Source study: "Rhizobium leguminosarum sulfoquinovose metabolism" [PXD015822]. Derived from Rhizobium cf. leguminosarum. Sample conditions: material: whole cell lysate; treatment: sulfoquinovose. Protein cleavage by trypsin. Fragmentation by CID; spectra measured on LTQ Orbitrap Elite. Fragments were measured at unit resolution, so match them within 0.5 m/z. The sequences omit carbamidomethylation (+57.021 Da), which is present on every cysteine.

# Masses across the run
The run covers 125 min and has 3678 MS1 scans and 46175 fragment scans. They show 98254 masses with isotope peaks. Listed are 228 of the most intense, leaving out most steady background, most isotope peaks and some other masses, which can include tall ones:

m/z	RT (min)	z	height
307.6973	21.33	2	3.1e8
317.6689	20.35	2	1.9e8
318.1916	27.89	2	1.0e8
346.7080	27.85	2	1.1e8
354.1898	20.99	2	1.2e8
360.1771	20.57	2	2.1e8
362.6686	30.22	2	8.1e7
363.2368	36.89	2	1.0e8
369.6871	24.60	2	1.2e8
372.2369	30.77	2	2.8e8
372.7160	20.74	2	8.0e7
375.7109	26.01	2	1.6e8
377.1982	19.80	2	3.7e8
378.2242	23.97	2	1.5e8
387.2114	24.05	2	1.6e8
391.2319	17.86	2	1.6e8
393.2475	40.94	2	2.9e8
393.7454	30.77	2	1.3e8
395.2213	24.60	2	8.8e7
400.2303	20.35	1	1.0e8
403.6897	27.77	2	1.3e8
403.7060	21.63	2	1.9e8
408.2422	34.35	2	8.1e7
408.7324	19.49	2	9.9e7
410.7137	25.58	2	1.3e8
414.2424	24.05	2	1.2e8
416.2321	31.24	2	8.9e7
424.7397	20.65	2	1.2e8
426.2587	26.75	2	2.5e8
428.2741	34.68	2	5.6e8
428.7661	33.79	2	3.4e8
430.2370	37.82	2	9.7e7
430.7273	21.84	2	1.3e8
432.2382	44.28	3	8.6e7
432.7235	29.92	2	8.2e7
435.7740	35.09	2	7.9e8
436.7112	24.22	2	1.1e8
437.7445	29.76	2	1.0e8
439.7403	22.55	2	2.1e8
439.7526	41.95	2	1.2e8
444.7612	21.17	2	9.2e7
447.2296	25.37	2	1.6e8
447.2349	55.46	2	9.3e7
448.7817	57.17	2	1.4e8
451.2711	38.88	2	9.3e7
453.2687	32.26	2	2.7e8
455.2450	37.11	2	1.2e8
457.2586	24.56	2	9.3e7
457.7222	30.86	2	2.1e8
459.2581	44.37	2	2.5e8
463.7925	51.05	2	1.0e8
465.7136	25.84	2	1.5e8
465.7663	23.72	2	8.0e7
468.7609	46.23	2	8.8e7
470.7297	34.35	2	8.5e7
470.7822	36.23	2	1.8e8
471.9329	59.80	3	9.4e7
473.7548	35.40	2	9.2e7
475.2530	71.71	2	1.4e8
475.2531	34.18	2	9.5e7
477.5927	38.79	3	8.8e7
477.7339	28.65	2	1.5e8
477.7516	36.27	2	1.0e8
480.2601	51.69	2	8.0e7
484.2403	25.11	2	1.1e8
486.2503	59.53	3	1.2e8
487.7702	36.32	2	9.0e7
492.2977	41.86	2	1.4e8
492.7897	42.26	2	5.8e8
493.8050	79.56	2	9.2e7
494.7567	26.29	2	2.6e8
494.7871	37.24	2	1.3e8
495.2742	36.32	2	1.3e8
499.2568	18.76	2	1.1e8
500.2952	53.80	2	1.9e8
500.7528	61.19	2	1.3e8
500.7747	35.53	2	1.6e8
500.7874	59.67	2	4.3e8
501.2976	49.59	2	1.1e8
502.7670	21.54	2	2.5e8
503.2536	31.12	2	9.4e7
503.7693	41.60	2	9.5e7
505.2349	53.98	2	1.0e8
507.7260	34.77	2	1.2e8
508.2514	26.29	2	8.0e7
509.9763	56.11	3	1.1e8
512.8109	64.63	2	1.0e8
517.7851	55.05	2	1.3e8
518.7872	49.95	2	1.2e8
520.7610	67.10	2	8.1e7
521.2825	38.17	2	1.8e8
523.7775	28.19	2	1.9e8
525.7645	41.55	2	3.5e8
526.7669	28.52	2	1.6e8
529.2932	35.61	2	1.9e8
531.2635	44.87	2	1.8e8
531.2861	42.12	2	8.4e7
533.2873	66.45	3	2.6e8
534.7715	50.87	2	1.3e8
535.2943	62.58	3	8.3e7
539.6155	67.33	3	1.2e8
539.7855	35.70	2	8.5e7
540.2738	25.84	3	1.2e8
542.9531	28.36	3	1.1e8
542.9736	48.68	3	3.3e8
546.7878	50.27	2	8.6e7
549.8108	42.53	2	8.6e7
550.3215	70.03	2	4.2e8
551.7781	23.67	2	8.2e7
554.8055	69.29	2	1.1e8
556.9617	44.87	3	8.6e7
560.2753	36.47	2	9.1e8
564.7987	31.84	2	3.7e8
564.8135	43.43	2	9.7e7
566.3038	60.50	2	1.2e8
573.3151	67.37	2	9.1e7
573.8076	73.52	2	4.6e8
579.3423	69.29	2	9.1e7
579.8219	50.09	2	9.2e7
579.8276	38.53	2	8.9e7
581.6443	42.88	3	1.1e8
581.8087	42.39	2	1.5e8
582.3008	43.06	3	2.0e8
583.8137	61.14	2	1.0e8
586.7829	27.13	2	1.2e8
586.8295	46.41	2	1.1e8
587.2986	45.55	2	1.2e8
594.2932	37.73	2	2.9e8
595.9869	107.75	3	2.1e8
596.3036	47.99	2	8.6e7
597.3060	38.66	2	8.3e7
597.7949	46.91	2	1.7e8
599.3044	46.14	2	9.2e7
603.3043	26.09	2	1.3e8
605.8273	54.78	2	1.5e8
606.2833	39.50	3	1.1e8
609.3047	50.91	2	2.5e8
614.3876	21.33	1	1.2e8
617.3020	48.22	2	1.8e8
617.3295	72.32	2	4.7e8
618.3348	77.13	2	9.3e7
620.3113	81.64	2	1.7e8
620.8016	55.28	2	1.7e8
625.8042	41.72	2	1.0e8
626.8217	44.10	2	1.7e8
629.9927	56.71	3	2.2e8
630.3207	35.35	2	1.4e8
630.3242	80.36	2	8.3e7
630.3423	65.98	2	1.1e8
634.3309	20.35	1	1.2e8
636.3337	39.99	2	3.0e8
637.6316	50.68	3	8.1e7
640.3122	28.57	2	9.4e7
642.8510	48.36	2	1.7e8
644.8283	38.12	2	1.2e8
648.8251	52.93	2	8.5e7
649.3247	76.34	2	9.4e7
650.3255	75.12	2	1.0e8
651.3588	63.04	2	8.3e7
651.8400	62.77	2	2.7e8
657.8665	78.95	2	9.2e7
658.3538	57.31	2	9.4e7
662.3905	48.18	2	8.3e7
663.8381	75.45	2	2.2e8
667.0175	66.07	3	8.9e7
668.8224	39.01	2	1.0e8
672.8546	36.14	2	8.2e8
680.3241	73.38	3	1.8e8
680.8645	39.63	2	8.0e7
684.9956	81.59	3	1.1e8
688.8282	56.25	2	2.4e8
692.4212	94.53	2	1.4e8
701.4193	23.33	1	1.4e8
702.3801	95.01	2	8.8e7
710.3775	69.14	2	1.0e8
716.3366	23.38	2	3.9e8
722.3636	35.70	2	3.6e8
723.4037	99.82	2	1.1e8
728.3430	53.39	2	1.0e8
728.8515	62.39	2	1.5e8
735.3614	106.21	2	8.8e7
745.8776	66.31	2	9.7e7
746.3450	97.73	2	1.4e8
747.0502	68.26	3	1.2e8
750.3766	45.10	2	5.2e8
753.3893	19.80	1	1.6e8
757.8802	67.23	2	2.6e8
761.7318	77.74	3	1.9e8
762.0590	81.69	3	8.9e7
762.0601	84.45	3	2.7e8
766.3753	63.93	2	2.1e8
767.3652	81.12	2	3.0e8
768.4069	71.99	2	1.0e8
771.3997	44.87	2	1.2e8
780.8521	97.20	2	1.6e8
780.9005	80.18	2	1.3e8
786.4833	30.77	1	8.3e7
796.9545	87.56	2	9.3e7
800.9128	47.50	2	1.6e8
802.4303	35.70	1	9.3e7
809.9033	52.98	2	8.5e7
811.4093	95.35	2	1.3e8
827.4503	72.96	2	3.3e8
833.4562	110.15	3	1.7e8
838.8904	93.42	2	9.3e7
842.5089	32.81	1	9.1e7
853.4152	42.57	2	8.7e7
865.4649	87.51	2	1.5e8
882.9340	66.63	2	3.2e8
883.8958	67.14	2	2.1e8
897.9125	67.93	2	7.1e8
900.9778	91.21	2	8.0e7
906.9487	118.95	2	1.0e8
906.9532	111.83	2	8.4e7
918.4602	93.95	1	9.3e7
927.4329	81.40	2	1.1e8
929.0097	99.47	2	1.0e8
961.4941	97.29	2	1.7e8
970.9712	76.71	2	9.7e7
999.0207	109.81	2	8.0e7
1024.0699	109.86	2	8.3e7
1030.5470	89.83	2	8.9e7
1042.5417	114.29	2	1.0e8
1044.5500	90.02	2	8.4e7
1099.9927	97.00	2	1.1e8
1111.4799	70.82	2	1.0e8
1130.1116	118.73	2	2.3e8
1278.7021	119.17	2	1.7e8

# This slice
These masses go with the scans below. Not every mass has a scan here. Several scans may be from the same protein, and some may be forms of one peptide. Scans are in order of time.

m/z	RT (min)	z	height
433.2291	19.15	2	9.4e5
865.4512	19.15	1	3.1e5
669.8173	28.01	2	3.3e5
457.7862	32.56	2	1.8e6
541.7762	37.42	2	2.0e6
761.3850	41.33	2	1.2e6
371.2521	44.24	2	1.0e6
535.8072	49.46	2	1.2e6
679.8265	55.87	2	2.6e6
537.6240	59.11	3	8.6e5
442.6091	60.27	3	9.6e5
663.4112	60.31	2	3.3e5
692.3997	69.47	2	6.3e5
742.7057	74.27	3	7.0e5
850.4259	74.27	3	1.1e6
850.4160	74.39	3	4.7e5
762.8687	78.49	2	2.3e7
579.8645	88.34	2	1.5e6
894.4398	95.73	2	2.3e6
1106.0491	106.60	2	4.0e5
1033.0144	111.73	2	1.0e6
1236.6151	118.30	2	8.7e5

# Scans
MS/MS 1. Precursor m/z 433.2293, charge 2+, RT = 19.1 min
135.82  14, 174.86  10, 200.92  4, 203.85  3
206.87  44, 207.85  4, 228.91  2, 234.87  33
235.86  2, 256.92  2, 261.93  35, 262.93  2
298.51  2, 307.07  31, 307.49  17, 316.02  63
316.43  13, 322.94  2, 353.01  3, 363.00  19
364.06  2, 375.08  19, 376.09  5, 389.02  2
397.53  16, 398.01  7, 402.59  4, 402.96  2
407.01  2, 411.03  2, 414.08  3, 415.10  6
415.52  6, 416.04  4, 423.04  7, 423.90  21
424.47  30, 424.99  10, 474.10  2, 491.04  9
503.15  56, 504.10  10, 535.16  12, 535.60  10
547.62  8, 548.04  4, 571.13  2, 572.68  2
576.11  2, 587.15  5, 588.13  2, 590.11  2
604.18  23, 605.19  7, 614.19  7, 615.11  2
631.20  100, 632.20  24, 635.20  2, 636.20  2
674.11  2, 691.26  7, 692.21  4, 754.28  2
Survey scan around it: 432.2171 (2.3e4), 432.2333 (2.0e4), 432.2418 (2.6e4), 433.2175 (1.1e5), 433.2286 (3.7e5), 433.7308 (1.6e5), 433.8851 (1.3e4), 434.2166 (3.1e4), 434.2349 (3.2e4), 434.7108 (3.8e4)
Ions assigned:
- 174.86: y1
- 261.93: y2
- 375.08: y3
- 503.15: y4
- 631.20: y5
- 316.02: y5^2
- 397.53: y6^2
- 234.87: b2
- 363.00: b3
- 491.04: b4
- 604.18: b5
- 691.26: b6
- 614.19: y5-NH3
- 307.07: y5-H2O^2
- 474.10: b4-NH3
- 587.15: b5-NH3
- 674.11: b6-NH3
- 206.87: a2
- 423.90: p-H2O^2
- 135.82: imm. Y
- 364.06: b3 iso1
- 376.09: y3 iso1
- 504.10: y4 iso1
- 588.13: b5-NH3 iso1
- 605.19: b5 iso1
- 615.11: y5-NH3 iso1
- 632.20: y5 iso1
- 692.21: b6 iso1
Candidate: AYQQLSR, firm, 99%

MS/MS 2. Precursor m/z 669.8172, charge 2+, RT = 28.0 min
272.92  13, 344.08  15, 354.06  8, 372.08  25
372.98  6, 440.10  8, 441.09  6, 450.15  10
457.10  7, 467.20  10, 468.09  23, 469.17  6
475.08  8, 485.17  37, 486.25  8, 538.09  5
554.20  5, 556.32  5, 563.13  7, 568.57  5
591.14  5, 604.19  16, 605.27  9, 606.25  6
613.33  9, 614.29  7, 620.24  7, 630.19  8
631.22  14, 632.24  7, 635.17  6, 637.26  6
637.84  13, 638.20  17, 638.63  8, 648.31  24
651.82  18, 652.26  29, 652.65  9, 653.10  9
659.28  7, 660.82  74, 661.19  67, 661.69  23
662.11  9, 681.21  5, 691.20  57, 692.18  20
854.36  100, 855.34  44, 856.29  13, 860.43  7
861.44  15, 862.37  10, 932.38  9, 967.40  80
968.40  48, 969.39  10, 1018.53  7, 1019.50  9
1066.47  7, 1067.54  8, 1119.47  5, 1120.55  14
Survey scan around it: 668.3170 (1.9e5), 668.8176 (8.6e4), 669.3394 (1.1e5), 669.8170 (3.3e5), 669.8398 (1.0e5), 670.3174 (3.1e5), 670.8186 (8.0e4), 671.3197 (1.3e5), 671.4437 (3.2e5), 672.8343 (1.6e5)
Ions assigned:
- 475.08: y4
- 604.19: y5
- 691.20: y6
- 854.36: y7
- 967.40: y8
- 1066.47: y9
- 272.92: b3
- 372.08: b4
- 485.17: b5
- 648.31: b6
- 354.06: b4-H2O
- 467.20: b5-H2O
- 468.09: b5-NH3
- 630.19: b6-H2O
- 631.22: b6-NH3
- 620.24: a6
- 344.08: a4 or y3-NH3
- 660.82: p-H2O^2
- 372.98: b4 iso1
- 469.17: b5-NH3 iso1
- 486.25: b5 iso1
- 605.27: y5 iso1
- 632.24: b6-NH3 iso1
- 692.18: y6 iso1
- 855.34: y7 iso1
- 968.40: y8 iso1
Candidate: TGNVLYSENADR, firm, 99%

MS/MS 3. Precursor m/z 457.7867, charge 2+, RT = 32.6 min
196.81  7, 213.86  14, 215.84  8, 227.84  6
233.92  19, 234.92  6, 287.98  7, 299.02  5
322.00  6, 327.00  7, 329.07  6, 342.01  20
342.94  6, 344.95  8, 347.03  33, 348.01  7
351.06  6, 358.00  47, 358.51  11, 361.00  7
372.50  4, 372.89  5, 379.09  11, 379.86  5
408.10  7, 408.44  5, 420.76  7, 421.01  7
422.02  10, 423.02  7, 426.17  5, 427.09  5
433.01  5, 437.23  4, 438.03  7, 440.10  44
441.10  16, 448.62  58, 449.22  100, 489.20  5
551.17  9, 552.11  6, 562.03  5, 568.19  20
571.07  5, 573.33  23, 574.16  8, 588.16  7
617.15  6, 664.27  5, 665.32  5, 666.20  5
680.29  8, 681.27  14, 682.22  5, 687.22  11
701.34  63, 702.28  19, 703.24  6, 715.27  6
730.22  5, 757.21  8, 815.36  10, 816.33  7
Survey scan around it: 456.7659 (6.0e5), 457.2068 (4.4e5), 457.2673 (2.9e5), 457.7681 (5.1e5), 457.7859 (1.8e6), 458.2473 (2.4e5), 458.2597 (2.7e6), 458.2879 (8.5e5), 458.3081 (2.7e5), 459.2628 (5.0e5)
Ions assigned:
- 233.92: y2
- 347.03: y3
- 573.33: y5
- 701.34: y6
- 815.36: y7
- 213.86: b2
- 342.01: b3
- 568.19: b5
- 681.27: b6
- 329.07: y3-H2O
- 438.03: b4-NH3
- 551.17: b5-NH3
- 664.27: b6-NH3
- 427.09: a4
- 448.62: p-H2O^2
- 574.16: y5 iso1
- 682.22: b6 iso1
- 702.28: y6 iso1
- 816.33: y7 iso1
Candidate: VNQLILSK, good, 95%

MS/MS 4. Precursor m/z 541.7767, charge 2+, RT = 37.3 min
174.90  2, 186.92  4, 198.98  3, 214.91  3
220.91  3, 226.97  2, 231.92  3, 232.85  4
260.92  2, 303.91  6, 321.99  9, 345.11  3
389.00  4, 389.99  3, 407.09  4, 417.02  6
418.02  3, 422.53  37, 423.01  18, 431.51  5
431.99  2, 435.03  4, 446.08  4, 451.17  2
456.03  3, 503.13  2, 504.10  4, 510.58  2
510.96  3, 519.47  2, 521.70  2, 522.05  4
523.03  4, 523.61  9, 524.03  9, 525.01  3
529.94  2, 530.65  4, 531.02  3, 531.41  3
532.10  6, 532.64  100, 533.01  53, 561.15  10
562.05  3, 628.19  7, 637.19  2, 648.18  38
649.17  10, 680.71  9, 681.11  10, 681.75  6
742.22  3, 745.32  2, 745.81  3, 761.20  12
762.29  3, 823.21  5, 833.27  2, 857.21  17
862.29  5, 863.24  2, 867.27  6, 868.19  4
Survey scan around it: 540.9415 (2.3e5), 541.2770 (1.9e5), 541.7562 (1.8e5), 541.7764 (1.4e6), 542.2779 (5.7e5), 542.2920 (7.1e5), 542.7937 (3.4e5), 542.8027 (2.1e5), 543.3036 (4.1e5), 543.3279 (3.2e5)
Ions assigned:
- 174.90: y1
- 231.92: y2
- 345.11: y3
- 446.08: y4
- 561.15: y5
- 648.18: y6
- 761.20: y7
- 862.29: y8
- 220.91: b2
- 321.99: b3
- 435.03: b4
- 522.05: b5
- 637.19: b6
- 422.53: y8-H2O^2
- 303.91: b3-H2O
- 417.02: b4-H2O
- 504.10: b5-H2O
- 833.27: b8-H2O
- 407.09: a4
- 532.64: p-H2O^2
- 562.05: y5 iso1
- 649.17: y6 iso1
- 762.29: y7 iso1
- 863.24: y8 iso1
Candidate: YGTLSDTIGR, firm, 99%

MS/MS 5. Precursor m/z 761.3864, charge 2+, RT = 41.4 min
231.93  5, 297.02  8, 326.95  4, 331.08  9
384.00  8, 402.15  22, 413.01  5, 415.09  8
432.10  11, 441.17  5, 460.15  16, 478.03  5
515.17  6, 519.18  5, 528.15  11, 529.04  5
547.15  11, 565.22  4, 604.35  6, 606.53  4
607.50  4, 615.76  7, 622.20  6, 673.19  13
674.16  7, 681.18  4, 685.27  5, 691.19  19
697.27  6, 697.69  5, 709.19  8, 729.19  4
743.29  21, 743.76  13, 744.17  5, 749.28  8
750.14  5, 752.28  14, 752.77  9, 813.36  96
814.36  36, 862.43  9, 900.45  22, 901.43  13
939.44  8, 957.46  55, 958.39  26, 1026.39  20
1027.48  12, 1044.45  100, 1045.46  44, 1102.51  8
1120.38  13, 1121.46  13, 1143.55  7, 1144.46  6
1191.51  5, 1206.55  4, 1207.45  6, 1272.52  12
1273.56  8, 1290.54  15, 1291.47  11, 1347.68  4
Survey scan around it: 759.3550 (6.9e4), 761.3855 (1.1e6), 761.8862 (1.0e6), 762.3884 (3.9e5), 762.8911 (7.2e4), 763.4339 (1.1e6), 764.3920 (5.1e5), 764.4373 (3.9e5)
Ions assigned:
- 231.93: y2
- 331.08: y3
- 402.15: y4
- 515.17: y5
- 813.36: y8
- 900.45: y9
- 957.46: y10
- 1044.45: y11
- 1143.55: y12
- 615.76: y13^2
- 697.27: y14^2
- 478.03: b5
- 565.22: b6
- 622.20: b7
- 709.19: b8
- 1120.38: b12
- 1191.51: b13
- 1290.54: b14
- 1347.68: b15
- 939.44: y10-H2O
- 1026.39: y11-H2O
- 460.15: b5-H2O
- 547.15: b6-H2O
- 691.19: b8-H2O
- 1102.51: b12-H2O
- 1272.52: b14-H2O
- 681.18: a8
- 752.28: p-H2O^2
- 814.36: y8 iso1
- 901.43: y9 iso1
- 958.39: y10 iso1
- 1045.46: y11 iso1
- 1144.46: y12 iso1
- 1291.47: b14 iso1
Candidate: AGYSVSGSPSNIAVGR, firm, 99%

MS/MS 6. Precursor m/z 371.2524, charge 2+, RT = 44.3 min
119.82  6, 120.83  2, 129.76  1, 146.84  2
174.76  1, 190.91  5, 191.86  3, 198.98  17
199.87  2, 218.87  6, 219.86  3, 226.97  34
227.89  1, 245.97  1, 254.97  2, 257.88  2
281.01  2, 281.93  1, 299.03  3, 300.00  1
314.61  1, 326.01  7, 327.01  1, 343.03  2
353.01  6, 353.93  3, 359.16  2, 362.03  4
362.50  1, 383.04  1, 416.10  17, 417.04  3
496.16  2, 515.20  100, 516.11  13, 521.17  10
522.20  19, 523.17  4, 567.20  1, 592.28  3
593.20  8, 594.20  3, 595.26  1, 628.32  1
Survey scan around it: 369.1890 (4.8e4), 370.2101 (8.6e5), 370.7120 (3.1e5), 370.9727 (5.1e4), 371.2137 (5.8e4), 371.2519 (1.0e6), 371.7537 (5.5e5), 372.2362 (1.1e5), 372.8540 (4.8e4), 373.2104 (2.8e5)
Ions assigned:
- 359.16: y3
- 416.10: y4
- 515.20: y5
- 226.97: b2
- 326.01: b3
- 198.98: a2
- 417.04: y4 iso1
- 516.11: y5 iso1
Candidate: LLVGLAR, firm, 99%

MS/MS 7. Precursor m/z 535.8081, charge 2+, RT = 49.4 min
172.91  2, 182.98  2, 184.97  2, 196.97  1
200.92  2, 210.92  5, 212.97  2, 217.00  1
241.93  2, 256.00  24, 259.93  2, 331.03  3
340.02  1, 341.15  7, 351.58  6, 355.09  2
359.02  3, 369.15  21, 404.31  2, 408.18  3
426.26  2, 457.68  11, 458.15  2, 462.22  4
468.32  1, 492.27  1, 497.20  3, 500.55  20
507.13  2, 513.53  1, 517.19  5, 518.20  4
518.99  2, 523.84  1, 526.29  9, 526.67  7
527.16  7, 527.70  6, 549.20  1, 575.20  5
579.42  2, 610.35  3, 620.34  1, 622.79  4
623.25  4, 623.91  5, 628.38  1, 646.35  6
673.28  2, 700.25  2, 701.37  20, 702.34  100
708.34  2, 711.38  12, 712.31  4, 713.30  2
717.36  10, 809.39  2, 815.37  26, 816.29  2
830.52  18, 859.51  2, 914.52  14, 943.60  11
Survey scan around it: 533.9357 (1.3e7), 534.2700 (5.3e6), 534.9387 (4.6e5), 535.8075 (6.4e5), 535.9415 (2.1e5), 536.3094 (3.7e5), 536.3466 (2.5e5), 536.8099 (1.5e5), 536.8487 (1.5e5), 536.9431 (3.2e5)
Ions assigned:
- 702.34: y6
- 351.58: y6^2
- 815.37: y7
- 408.18: y7^2
- 914.52: y8
- 457.68: y8^2
- 256.00: b3
- 369.15: b4
- 708.34: b7
- 341.15: a4
- 809.39: a8
- 816.29: y7 iso1
Candidate: GVVIPLEESK, firm, 99%

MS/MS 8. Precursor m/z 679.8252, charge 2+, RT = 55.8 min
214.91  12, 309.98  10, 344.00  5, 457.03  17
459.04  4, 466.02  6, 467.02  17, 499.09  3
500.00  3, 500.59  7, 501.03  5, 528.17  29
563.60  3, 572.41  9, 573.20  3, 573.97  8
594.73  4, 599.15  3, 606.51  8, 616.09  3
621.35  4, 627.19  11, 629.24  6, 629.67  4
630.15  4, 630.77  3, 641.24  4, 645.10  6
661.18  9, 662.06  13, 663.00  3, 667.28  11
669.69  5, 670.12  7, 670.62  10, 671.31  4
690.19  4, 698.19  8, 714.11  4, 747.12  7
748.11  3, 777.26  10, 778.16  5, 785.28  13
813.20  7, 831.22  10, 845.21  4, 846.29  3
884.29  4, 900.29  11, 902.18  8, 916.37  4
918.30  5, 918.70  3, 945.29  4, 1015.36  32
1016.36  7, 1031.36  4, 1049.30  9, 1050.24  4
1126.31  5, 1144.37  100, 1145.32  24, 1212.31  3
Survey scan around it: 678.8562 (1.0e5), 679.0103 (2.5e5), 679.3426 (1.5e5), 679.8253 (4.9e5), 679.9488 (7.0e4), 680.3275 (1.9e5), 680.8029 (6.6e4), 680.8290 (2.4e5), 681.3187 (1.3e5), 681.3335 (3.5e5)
Ions assigned:
- 309.98: y2
- 457.03: y3
- 528.17: y4
- 627.19: y5
- 698.19: y6
- 785.28: y7
- 900.29: y8
- 1015.36: y9
- 1144.37: y10
- 629.24: y11^2
- 214.91: b2
- 344.00: b3
- 459.04: b4
- 573.97: b5
- 661.18: b6
- 831.22: b8
- 902.18: b9
- 1049.30: b10
- 1212.31: b11
- 1126.31: y10-H2O
- 714.11: b7-H2O
- 813.20: b8-H2O
- 884.29: b9-H2O
- 1031.36: b10-H2O
- 670.62: p-H2O^2
- 1016.36: y9 iso1
- 1050.24: b10 iso1
- 1145.32: y10 iso1
Candidate: TLEDDSAVAFYK, firm, 99%

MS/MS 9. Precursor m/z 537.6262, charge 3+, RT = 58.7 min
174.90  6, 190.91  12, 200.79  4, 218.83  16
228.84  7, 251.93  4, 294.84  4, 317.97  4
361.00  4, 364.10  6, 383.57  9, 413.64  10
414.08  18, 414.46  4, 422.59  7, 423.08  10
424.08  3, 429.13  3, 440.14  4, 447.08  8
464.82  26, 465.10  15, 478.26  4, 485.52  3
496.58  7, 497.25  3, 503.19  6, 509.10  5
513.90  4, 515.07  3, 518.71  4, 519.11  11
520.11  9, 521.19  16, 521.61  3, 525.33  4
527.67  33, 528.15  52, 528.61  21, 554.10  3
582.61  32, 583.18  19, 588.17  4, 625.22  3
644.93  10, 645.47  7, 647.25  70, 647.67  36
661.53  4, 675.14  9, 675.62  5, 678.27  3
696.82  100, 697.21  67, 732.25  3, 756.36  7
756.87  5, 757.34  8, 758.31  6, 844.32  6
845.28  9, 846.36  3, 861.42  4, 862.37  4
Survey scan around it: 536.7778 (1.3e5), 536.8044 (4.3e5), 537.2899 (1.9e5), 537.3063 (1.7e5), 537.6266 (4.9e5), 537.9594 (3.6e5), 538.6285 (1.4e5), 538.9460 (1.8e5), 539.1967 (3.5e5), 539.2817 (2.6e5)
Ions assigned:
- 174.90: y1
- 383.57: y7^2
- 440.14: y8^2
- 582.61: y11^2
- 647.67: y12^2
- 696.82: y13^2
- 464.82: y13^3
- 218.83: b2
- 317.97: b3
- 447.08: b4
- 732.25: b7
- 845.28: b8
- 423.08: b8^2
- 675.14: b13^2
- 429.13: b4-H2O
- 414.08: b8-H2O^2
- 190.91: a2
- 846.36: b8 iso1
Candidate: AFVEGDILPRPPGSR, firm, 98%

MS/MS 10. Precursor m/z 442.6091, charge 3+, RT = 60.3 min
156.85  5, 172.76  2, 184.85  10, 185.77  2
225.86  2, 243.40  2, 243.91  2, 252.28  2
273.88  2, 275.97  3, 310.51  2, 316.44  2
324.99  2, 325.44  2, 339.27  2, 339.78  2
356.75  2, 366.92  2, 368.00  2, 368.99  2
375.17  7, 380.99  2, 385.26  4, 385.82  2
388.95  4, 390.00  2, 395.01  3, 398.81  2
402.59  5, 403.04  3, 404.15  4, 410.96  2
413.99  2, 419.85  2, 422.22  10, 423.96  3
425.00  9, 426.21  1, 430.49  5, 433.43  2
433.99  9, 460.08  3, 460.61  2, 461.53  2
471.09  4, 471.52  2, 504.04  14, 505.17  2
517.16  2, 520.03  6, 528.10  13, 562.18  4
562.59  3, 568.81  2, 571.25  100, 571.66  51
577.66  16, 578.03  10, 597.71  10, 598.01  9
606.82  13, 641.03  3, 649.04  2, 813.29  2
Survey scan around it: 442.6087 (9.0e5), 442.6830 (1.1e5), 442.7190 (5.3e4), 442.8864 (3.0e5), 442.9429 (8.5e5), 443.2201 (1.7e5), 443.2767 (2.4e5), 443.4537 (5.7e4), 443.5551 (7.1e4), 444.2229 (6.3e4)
Ions assigned:
- 275.97: y2
- 388.95: y3
- 504.04: y4
- 471.09: y8^2
- 528.10: y9^2
- 571.25: y10^2
- 606.82: y11^2
- 184.85: b2
- 597.71: y11-H2O^2
- 243.91: a3
- 505.17: y4 iso1
Candidate: LASIKPLVDLTR, firm, 99%

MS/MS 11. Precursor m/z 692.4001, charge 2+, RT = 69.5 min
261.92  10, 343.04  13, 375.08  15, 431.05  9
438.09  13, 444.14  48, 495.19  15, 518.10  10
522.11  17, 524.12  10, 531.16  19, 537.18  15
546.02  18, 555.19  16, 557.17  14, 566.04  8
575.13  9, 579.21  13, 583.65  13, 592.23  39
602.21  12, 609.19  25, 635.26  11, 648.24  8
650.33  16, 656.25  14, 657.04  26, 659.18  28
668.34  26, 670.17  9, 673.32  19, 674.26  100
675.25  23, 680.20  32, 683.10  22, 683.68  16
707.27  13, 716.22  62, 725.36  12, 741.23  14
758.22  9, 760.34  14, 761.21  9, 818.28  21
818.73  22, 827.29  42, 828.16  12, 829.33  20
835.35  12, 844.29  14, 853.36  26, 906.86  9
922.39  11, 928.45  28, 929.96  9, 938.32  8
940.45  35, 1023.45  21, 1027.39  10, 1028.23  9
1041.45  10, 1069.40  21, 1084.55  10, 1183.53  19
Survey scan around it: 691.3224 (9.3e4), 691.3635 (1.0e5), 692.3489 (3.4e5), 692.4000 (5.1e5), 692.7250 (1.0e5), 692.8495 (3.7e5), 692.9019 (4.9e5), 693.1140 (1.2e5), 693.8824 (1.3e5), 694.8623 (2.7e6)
Ions assigned:
- 343.04: y3
- 444.14: y4
- 531.16: y5
- 602.21: y6
- 659.18: y7
- 716.22: y8
- 829.33: y9
- 928.45: y10
- 1027.39: y11
- 1084.55: y12
- 1183.53: y13
- 592.23: y13^2
- 555.19: b6
- 668.34: b7
- 725.36: b8
- 853.36: b10
- 940.45: b11
- 1041.45: b12
- 438.09: b5-H2O
- 537.18: b6-H2O
- 650.33: b7-H2O
- 707.27: b8-H2O
- 835.35: b10-H2O
- 922.39: b11-H2O
- 1023.45: b12-H2O
Candidate: SIVGVVLGGASTPAR, firm, 99%

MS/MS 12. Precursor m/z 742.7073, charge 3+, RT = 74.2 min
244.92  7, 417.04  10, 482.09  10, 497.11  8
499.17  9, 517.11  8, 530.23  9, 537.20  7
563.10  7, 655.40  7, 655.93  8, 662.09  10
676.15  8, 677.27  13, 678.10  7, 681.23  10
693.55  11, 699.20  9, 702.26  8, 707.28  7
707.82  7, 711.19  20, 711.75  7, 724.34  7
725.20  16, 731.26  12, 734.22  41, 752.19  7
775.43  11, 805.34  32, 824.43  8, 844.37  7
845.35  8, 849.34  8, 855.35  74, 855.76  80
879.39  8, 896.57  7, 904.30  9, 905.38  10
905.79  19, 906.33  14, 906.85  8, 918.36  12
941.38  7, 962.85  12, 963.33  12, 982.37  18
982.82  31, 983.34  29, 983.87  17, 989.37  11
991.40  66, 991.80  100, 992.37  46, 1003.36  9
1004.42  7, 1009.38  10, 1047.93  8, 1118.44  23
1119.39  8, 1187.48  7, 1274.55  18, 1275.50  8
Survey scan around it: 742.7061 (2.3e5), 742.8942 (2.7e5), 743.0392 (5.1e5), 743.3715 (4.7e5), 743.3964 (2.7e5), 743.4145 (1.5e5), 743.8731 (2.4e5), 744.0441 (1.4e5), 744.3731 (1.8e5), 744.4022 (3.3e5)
Ions assigned:
- 537.20: y9^2
- 1187.48: y10
- 676.15: y11^2
- 855.76: y14^2
- 905.79: y15^2
- 963.33: y16^2
- 991.80: y17^2
- 1047.93: y18^2
- 699.20: y18^3
- 517.11: b5
- 941.38: y8-NH3
- 499.17: b5-H2O
- 845.35: y7 or b15^2
Candidate: MIGNTPVYYNN(deam)IGYSHLLR, fair, 65%; MIGNTPVYYN(deam)NIGYSHLLR, speculative, 30%

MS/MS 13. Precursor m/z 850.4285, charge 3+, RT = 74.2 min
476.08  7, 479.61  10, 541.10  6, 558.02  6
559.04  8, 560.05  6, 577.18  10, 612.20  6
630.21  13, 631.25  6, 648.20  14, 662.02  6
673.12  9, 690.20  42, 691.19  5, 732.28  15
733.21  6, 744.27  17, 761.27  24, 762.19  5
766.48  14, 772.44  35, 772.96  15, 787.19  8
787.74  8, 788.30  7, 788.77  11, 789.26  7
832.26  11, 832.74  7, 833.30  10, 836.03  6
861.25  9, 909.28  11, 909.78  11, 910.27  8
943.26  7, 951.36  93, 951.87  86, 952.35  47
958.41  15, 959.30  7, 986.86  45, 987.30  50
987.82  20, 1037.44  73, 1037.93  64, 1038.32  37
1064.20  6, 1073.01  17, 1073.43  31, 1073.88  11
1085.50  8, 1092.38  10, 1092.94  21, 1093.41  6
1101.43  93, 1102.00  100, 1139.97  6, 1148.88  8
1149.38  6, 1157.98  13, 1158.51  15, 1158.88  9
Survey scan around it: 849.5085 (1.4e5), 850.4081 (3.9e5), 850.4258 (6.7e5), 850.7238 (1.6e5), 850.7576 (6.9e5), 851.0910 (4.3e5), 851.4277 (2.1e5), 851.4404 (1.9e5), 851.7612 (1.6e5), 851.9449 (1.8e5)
Ions assigned:
- 861.25: y9
- 958.41: y10
- 788.77: y16^2
- 951.36: y19^2
- 987.30: y20^2
- 1037.44: y21^2
- 1073.43: y22^2
- 1102.00: y23^2
- 1158.51: y24^2
- 772.44: y24^3
- 476.08: b5
- 577.18: b6
- 648.20: b7
- 690.20: b14^2
- 959.30: y10 iso1
Candidate: SFIGATAPLDGHPDVLPGGEAVADSR, good, 90%

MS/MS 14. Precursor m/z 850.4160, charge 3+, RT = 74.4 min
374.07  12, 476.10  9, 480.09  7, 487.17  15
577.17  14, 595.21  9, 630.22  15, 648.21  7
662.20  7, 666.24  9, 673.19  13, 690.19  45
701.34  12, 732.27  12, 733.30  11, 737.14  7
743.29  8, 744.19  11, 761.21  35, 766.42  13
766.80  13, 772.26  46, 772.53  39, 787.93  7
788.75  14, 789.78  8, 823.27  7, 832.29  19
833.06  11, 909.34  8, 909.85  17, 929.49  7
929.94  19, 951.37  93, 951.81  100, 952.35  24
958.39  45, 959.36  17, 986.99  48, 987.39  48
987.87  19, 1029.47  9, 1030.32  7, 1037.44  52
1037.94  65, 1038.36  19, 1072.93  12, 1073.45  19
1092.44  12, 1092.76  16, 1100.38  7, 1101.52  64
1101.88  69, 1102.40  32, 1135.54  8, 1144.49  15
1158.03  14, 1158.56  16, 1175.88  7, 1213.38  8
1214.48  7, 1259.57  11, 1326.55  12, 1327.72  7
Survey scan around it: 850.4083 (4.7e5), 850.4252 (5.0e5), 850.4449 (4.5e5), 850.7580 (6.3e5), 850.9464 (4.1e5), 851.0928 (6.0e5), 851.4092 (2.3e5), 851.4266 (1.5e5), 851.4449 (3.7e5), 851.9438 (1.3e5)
The same precursor as scan 13 and at about the same time. The peaks in common include scan 13's y10, y16^2, y19^2, y20^2, y22^2, y23^2, y24^2 and y24^3.
Ions assigned:
- 958.39: y10
- 480.09: y10^2
- 788.75: y16^2
- 951.81: y19^2
- 987.39: y20^2
- 1037.94: y21^2
- 1073.45: y22^2
- 1101.88: y23^2
- 1158.56: y24^2
- 772.53: y24^3
- 476.10: b5
- 577.17: b6
- 648.21: b7
- 690.19: b14^2
- 1144.49: b24^2
- 1092.76: y23-H2O^2
- 1135.54: b24-H2O^2
- 959.36: y10 iso1
Candidate: SFIGATAPLDGHPDVLPGGEAVADSR, good, 90%

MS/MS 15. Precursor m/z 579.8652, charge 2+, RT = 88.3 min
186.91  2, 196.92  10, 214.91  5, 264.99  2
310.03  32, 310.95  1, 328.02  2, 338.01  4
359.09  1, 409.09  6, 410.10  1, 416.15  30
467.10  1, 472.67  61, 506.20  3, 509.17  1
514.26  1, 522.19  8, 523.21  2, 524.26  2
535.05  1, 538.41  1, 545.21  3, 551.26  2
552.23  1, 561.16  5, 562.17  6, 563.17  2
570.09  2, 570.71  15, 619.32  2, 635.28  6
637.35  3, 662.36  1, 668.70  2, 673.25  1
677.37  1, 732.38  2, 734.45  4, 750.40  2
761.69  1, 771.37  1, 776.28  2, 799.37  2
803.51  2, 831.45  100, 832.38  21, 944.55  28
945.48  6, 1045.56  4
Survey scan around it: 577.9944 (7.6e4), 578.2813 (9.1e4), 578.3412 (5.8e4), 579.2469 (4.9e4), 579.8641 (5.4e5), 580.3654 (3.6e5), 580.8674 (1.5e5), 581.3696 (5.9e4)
Ions assigned:
- 338.01: y2
- 409.09: y3
- 522.19: y4
- 635.28: y5
- 734.45: y6
- 831.45: y7
- 416.15: y7^2
- 944.55: y8
- 472.67: y8^2
- 1045.56: y9
- 214.91: b2
- 524.26: b5
- 637.35: b6
- 750.40: b7
- 196.92: b2-H2O
- 310.03: b3-H2O
- 506.20: b5-H2O
- 732.38: b7-H2O
- 570.71: p-H2O^2
- 410.10: y3 iso1
- 523.21: y4 iso1
- 832.38: y7 iso1
- 945.48: y8 iso1
Candidate: ITLPVILAYR, firm, 99%

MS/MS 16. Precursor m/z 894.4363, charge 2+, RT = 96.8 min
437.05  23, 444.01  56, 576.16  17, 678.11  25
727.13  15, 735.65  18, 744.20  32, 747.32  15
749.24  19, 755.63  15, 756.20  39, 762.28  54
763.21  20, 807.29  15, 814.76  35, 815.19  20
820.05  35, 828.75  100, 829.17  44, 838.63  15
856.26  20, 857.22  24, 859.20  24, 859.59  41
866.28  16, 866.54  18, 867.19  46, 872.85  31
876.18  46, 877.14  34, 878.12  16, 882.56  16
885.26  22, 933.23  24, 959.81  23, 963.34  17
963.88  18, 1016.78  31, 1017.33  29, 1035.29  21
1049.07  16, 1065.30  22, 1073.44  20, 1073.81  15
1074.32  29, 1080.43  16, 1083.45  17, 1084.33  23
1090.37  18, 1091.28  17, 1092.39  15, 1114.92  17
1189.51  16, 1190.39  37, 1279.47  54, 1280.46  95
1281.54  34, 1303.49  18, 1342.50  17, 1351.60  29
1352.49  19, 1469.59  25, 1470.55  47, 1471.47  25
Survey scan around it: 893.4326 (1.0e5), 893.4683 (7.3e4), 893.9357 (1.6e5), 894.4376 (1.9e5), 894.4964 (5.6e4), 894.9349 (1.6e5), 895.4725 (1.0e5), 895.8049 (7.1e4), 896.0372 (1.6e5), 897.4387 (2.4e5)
Ions assigned: none
Candidate: unassigned

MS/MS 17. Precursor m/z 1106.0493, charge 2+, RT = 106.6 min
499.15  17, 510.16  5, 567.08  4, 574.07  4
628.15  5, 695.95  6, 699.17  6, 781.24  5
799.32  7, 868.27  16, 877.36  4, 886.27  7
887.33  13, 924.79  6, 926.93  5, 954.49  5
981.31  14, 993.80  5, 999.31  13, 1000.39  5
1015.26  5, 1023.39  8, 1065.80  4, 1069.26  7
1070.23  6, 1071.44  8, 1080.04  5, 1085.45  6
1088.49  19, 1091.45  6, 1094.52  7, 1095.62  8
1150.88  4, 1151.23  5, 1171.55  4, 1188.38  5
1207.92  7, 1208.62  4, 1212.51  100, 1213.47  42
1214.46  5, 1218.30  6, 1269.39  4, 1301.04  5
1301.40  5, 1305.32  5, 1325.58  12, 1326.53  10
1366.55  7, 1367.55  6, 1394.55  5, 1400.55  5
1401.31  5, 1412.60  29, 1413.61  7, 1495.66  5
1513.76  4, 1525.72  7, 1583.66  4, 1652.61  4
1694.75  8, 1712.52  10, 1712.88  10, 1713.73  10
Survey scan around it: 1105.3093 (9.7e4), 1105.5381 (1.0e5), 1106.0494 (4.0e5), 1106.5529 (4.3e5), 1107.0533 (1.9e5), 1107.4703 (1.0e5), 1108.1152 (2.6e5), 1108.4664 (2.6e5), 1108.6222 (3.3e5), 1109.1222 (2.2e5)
Ions assigned:
- 499.15: y4
- 628.15: y5
- 699.17: y6
- 887.33: y8
- 1212.51: y11
- 1325.58: y12
- 1412.60: y13
- 1525.72: y14
- 799.32: b8
- 886.27: b9
- 999.31: b10
- 1583.66: b16
- 1712.52: b17
- 1394.55: y13-H2O
- 781.24: b8-H2O
- 868.27: b9-H2O
- 981.31: b10-H2O
- 1000.39: b10 iso1
- 1213.47: y11 iso1
- 1326.53: y12 iso1
- 1413.61: y13 iso1
Candidate: DVLDGGEISLPIDGMAEPNLR, good, 90%

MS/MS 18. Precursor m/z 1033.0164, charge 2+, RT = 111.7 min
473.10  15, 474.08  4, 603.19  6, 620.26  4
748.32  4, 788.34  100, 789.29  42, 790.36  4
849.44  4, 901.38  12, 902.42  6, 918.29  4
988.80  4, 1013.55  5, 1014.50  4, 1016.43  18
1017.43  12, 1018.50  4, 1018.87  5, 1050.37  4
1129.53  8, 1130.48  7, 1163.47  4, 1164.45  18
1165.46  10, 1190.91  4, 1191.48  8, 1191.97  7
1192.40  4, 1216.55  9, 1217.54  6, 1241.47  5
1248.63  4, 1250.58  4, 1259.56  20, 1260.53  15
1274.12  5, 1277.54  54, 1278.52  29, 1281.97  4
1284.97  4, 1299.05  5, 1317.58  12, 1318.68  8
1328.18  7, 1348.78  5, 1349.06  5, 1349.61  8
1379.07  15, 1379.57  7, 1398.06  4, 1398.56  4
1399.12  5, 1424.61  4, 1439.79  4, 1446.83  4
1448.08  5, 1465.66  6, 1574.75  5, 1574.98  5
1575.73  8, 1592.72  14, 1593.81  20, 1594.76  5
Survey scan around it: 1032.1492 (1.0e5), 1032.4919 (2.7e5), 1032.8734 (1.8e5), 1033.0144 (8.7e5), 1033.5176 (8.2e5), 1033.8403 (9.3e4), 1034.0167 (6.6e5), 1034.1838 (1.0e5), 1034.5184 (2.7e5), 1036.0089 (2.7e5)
Ions assigned:
- 473.10: y5
- 620.26: y6
- 788.34: y8
- 901.38: y9
- 1016.43: y10
- 1129.53: y11
- 1216.55: y12
- 1317.58: y13
- 748.32: b7
- 849.44: b8
- 1164.45: b11
- 1277.54: b12
- 1592.72: b15
- 603.19: y6-NH3
- 918.29: b9-H2O
- 1259.56: b12-H2O
- 1574.75: b15-H2O
- 474.08: y5 iso1
- 789.29: y8 iso1
- 902.42: y9 iso1
- 1017.43: y10 iso1
- 1165.46: b11 iso1
- 1217.54: y12 iso1
- 1260.53: b12-H2O iso1
- 1278.52: b12 iso1
- 1318.68: y13 iso1
Candidate: SGDLDLFTSLDIPAFPGGSR, good, 90%

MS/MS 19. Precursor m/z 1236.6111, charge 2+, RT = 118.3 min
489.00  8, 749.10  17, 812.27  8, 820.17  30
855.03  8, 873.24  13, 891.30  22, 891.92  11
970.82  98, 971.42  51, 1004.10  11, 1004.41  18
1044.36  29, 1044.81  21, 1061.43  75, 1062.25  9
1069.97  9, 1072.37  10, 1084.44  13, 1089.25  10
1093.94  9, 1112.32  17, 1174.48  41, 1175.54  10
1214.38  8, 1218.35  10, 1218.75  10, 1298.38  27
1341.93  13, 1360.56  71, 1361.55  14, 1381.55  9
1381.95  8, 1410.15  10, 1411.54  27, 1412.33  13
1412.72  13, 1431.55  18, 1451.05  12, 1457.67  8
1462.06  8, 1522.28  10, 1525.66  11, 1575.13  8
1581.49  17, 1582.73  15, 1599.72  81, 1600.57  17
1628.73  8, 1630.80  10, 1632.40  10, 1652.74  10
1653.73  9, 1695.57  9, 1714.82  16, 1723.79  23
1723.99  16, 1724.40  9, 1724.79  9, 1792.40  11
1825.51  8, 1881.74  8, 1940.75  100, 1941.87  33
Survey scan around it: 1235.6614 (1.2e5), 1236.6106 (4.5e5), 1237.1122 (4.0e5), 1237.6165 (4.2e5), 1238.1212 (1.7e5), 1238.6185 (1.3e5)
Ions assigned:
- 749.10: y7
- 820.17: y8
- 891.30: y9
- 1004.41: y10
- 1061.43: y11
- 1174.48: y12
- 1360.56: y13
- 1431.55: y14
- 1599.72: y16
- 1714.82: y17
- 1940.75: y19
- 970.82: y19^2
- 1093.94: y21^2
- 873.24: b8
- 1112.32: b11
- 1298.38: b12
- 1411.54: b13
- 1652.74: b16
- 1723.79: b17
- 1881.74: b19
- 1084.44: a11
- 1044.36: y11-NH3 or y20^2
- 1062.25: y11 iso1
- 1175.54: y12 iso1
- 1361.55: y13 iso1
- 1600.57: y16 iso1
- 1653.73: b16 iso1
- 1941.87: y19 iso1
Candidate: AVDVFPEDPAAWLGLAASADMVAR, firm, 99%

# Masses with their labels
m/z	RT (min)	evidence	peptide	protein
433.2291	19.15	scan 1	AYQQLSR	Tetratricopeptide repeat protein (A0A7Y2R526)
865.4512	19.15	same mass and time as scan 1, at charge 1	AYQQLSR	Tetratricopeptide repeat protein (A0A7Y2R526)
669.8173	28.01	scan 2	TGNVLYSENADR	D-alanyl-D-alanine carboxypeptidase (A0A6P0B5H1)
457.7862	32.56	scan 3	VNQLILSK	Octaprenyl diphosphate synthase (A0A7W9ZNW1)
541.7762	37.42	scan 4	YGTLSDTIGR	Octaprenyl diphosphate synthase (A0A7W9ZNW1)
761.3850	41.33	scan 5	AGYSVSGSPSNIAVGR	UPF0229 protein A4A59_05835 (A0A154I832)
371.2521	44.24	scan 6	LLVGLAR	FAD-binding oxidoreductase (A0AAJ1ADC1)
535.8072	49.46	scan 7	GVVIPLEESK	Octaprenyl diphosphate synthase (A0A7W9ZNW1)
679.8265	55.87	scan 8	TLEDDSAVAFYK	Tetratricopeptide repeat protein (A0A7Y2R526)
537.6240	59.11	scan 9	AFVEGDILPRPPGSR	UPF0229 protein A4A59_05835 (A0A154I832)
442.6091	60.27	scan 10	LASIKPLVDLTR	Octaprenyl diphosphate synthase (A0A7W9ZNW1)
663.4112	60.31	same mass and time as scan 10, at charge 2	LASIKPLVDLTR	Octaprenyl diphosphate synthase (A0A7W9ZNW1)
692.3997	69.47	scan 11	SIVGVVLGGASTPAR	D-alanyl-D-alanine carboxypeptidase (A0A6P0B5H1)
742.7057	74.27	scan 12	MIGNTPVYYNN(deam)IGYSHLLR (site uncertain)	Tetratricopeptide repeat protein (A0A7Y2R526)
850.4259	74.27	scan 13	SFIGATAPLDGHPDVLPGGEAVADSR	FAD-binding oxidoreductase (A0AAJ1ADC1)
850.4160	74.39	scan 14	SFIGATAPLDGHPDVLPGGEAVADSR	FAD-binding oxidoreductase (A0AAJ1ADC1)
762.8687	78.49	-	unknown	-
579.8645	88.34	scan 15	ITLPVILAYR	Octaprenyl diphosphate synthase (A0A7W9ZNW1)
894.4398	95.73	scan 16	unknown	-
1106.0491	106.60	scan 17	DVLDGGEISLPIDGMAEPNLR	UPF0229 protein A4A59_05835 (A0A154I832)
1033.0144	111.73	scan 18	SGDLDLFTSLDIPAFPGGSR	a variant or close relative of FAD-binding oxidoreductase (A0AAJ1ADC1)
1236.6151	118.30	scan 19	AVDVFPEDPAAWLGLAASADMVAR	Tetratricopeptide repeat protein (A0A7Y2R526)

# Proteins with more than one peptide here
- Scans 1, 8, 12 and 19: 4 peptides of Tetratricopeptide repeat protein (HLI17_14480, A0A7Y2R526, Rhizobium laguerreae). These scans cover residues 41-52, 79-102 and 109-134 of its 173 residues.
- Scans 2 and 11: 2 peptides of D-alanyl-D-alanine carboxypeptidase (GR204_04525, A0A6P0B5H1, Rhizobium leguminosarum). These scans cover residues 63-74 and 264-278 of its 536 residues.
- Scans 3, 4, 7, 10 and 15: 5 peptides of Octaprenyl diphosphate synthase (GGE66_001061, A0A7W9ZNW1, Rhizobium leguminosarum). These scans cover residues 2-11, 14-25, 31-38, 250-259 and 293-302 of its 338 residues.
- Scans 5, 9 and 17: 3 peptides of UPF0229 protein A4A59_05835 (A4A59_05835, A0A154I832, Rhizobium leguminosarum). These scans cover residues 44-64, 80-94 and 148-163 of its 424 residues.
- Scans 6, 13, 14 and 18: 3 peptides of FAD-binding oxidoreductase (HFO42_26720, A0AAJ1ADC1, Rhizobium leguminosarum) or of its close relatives.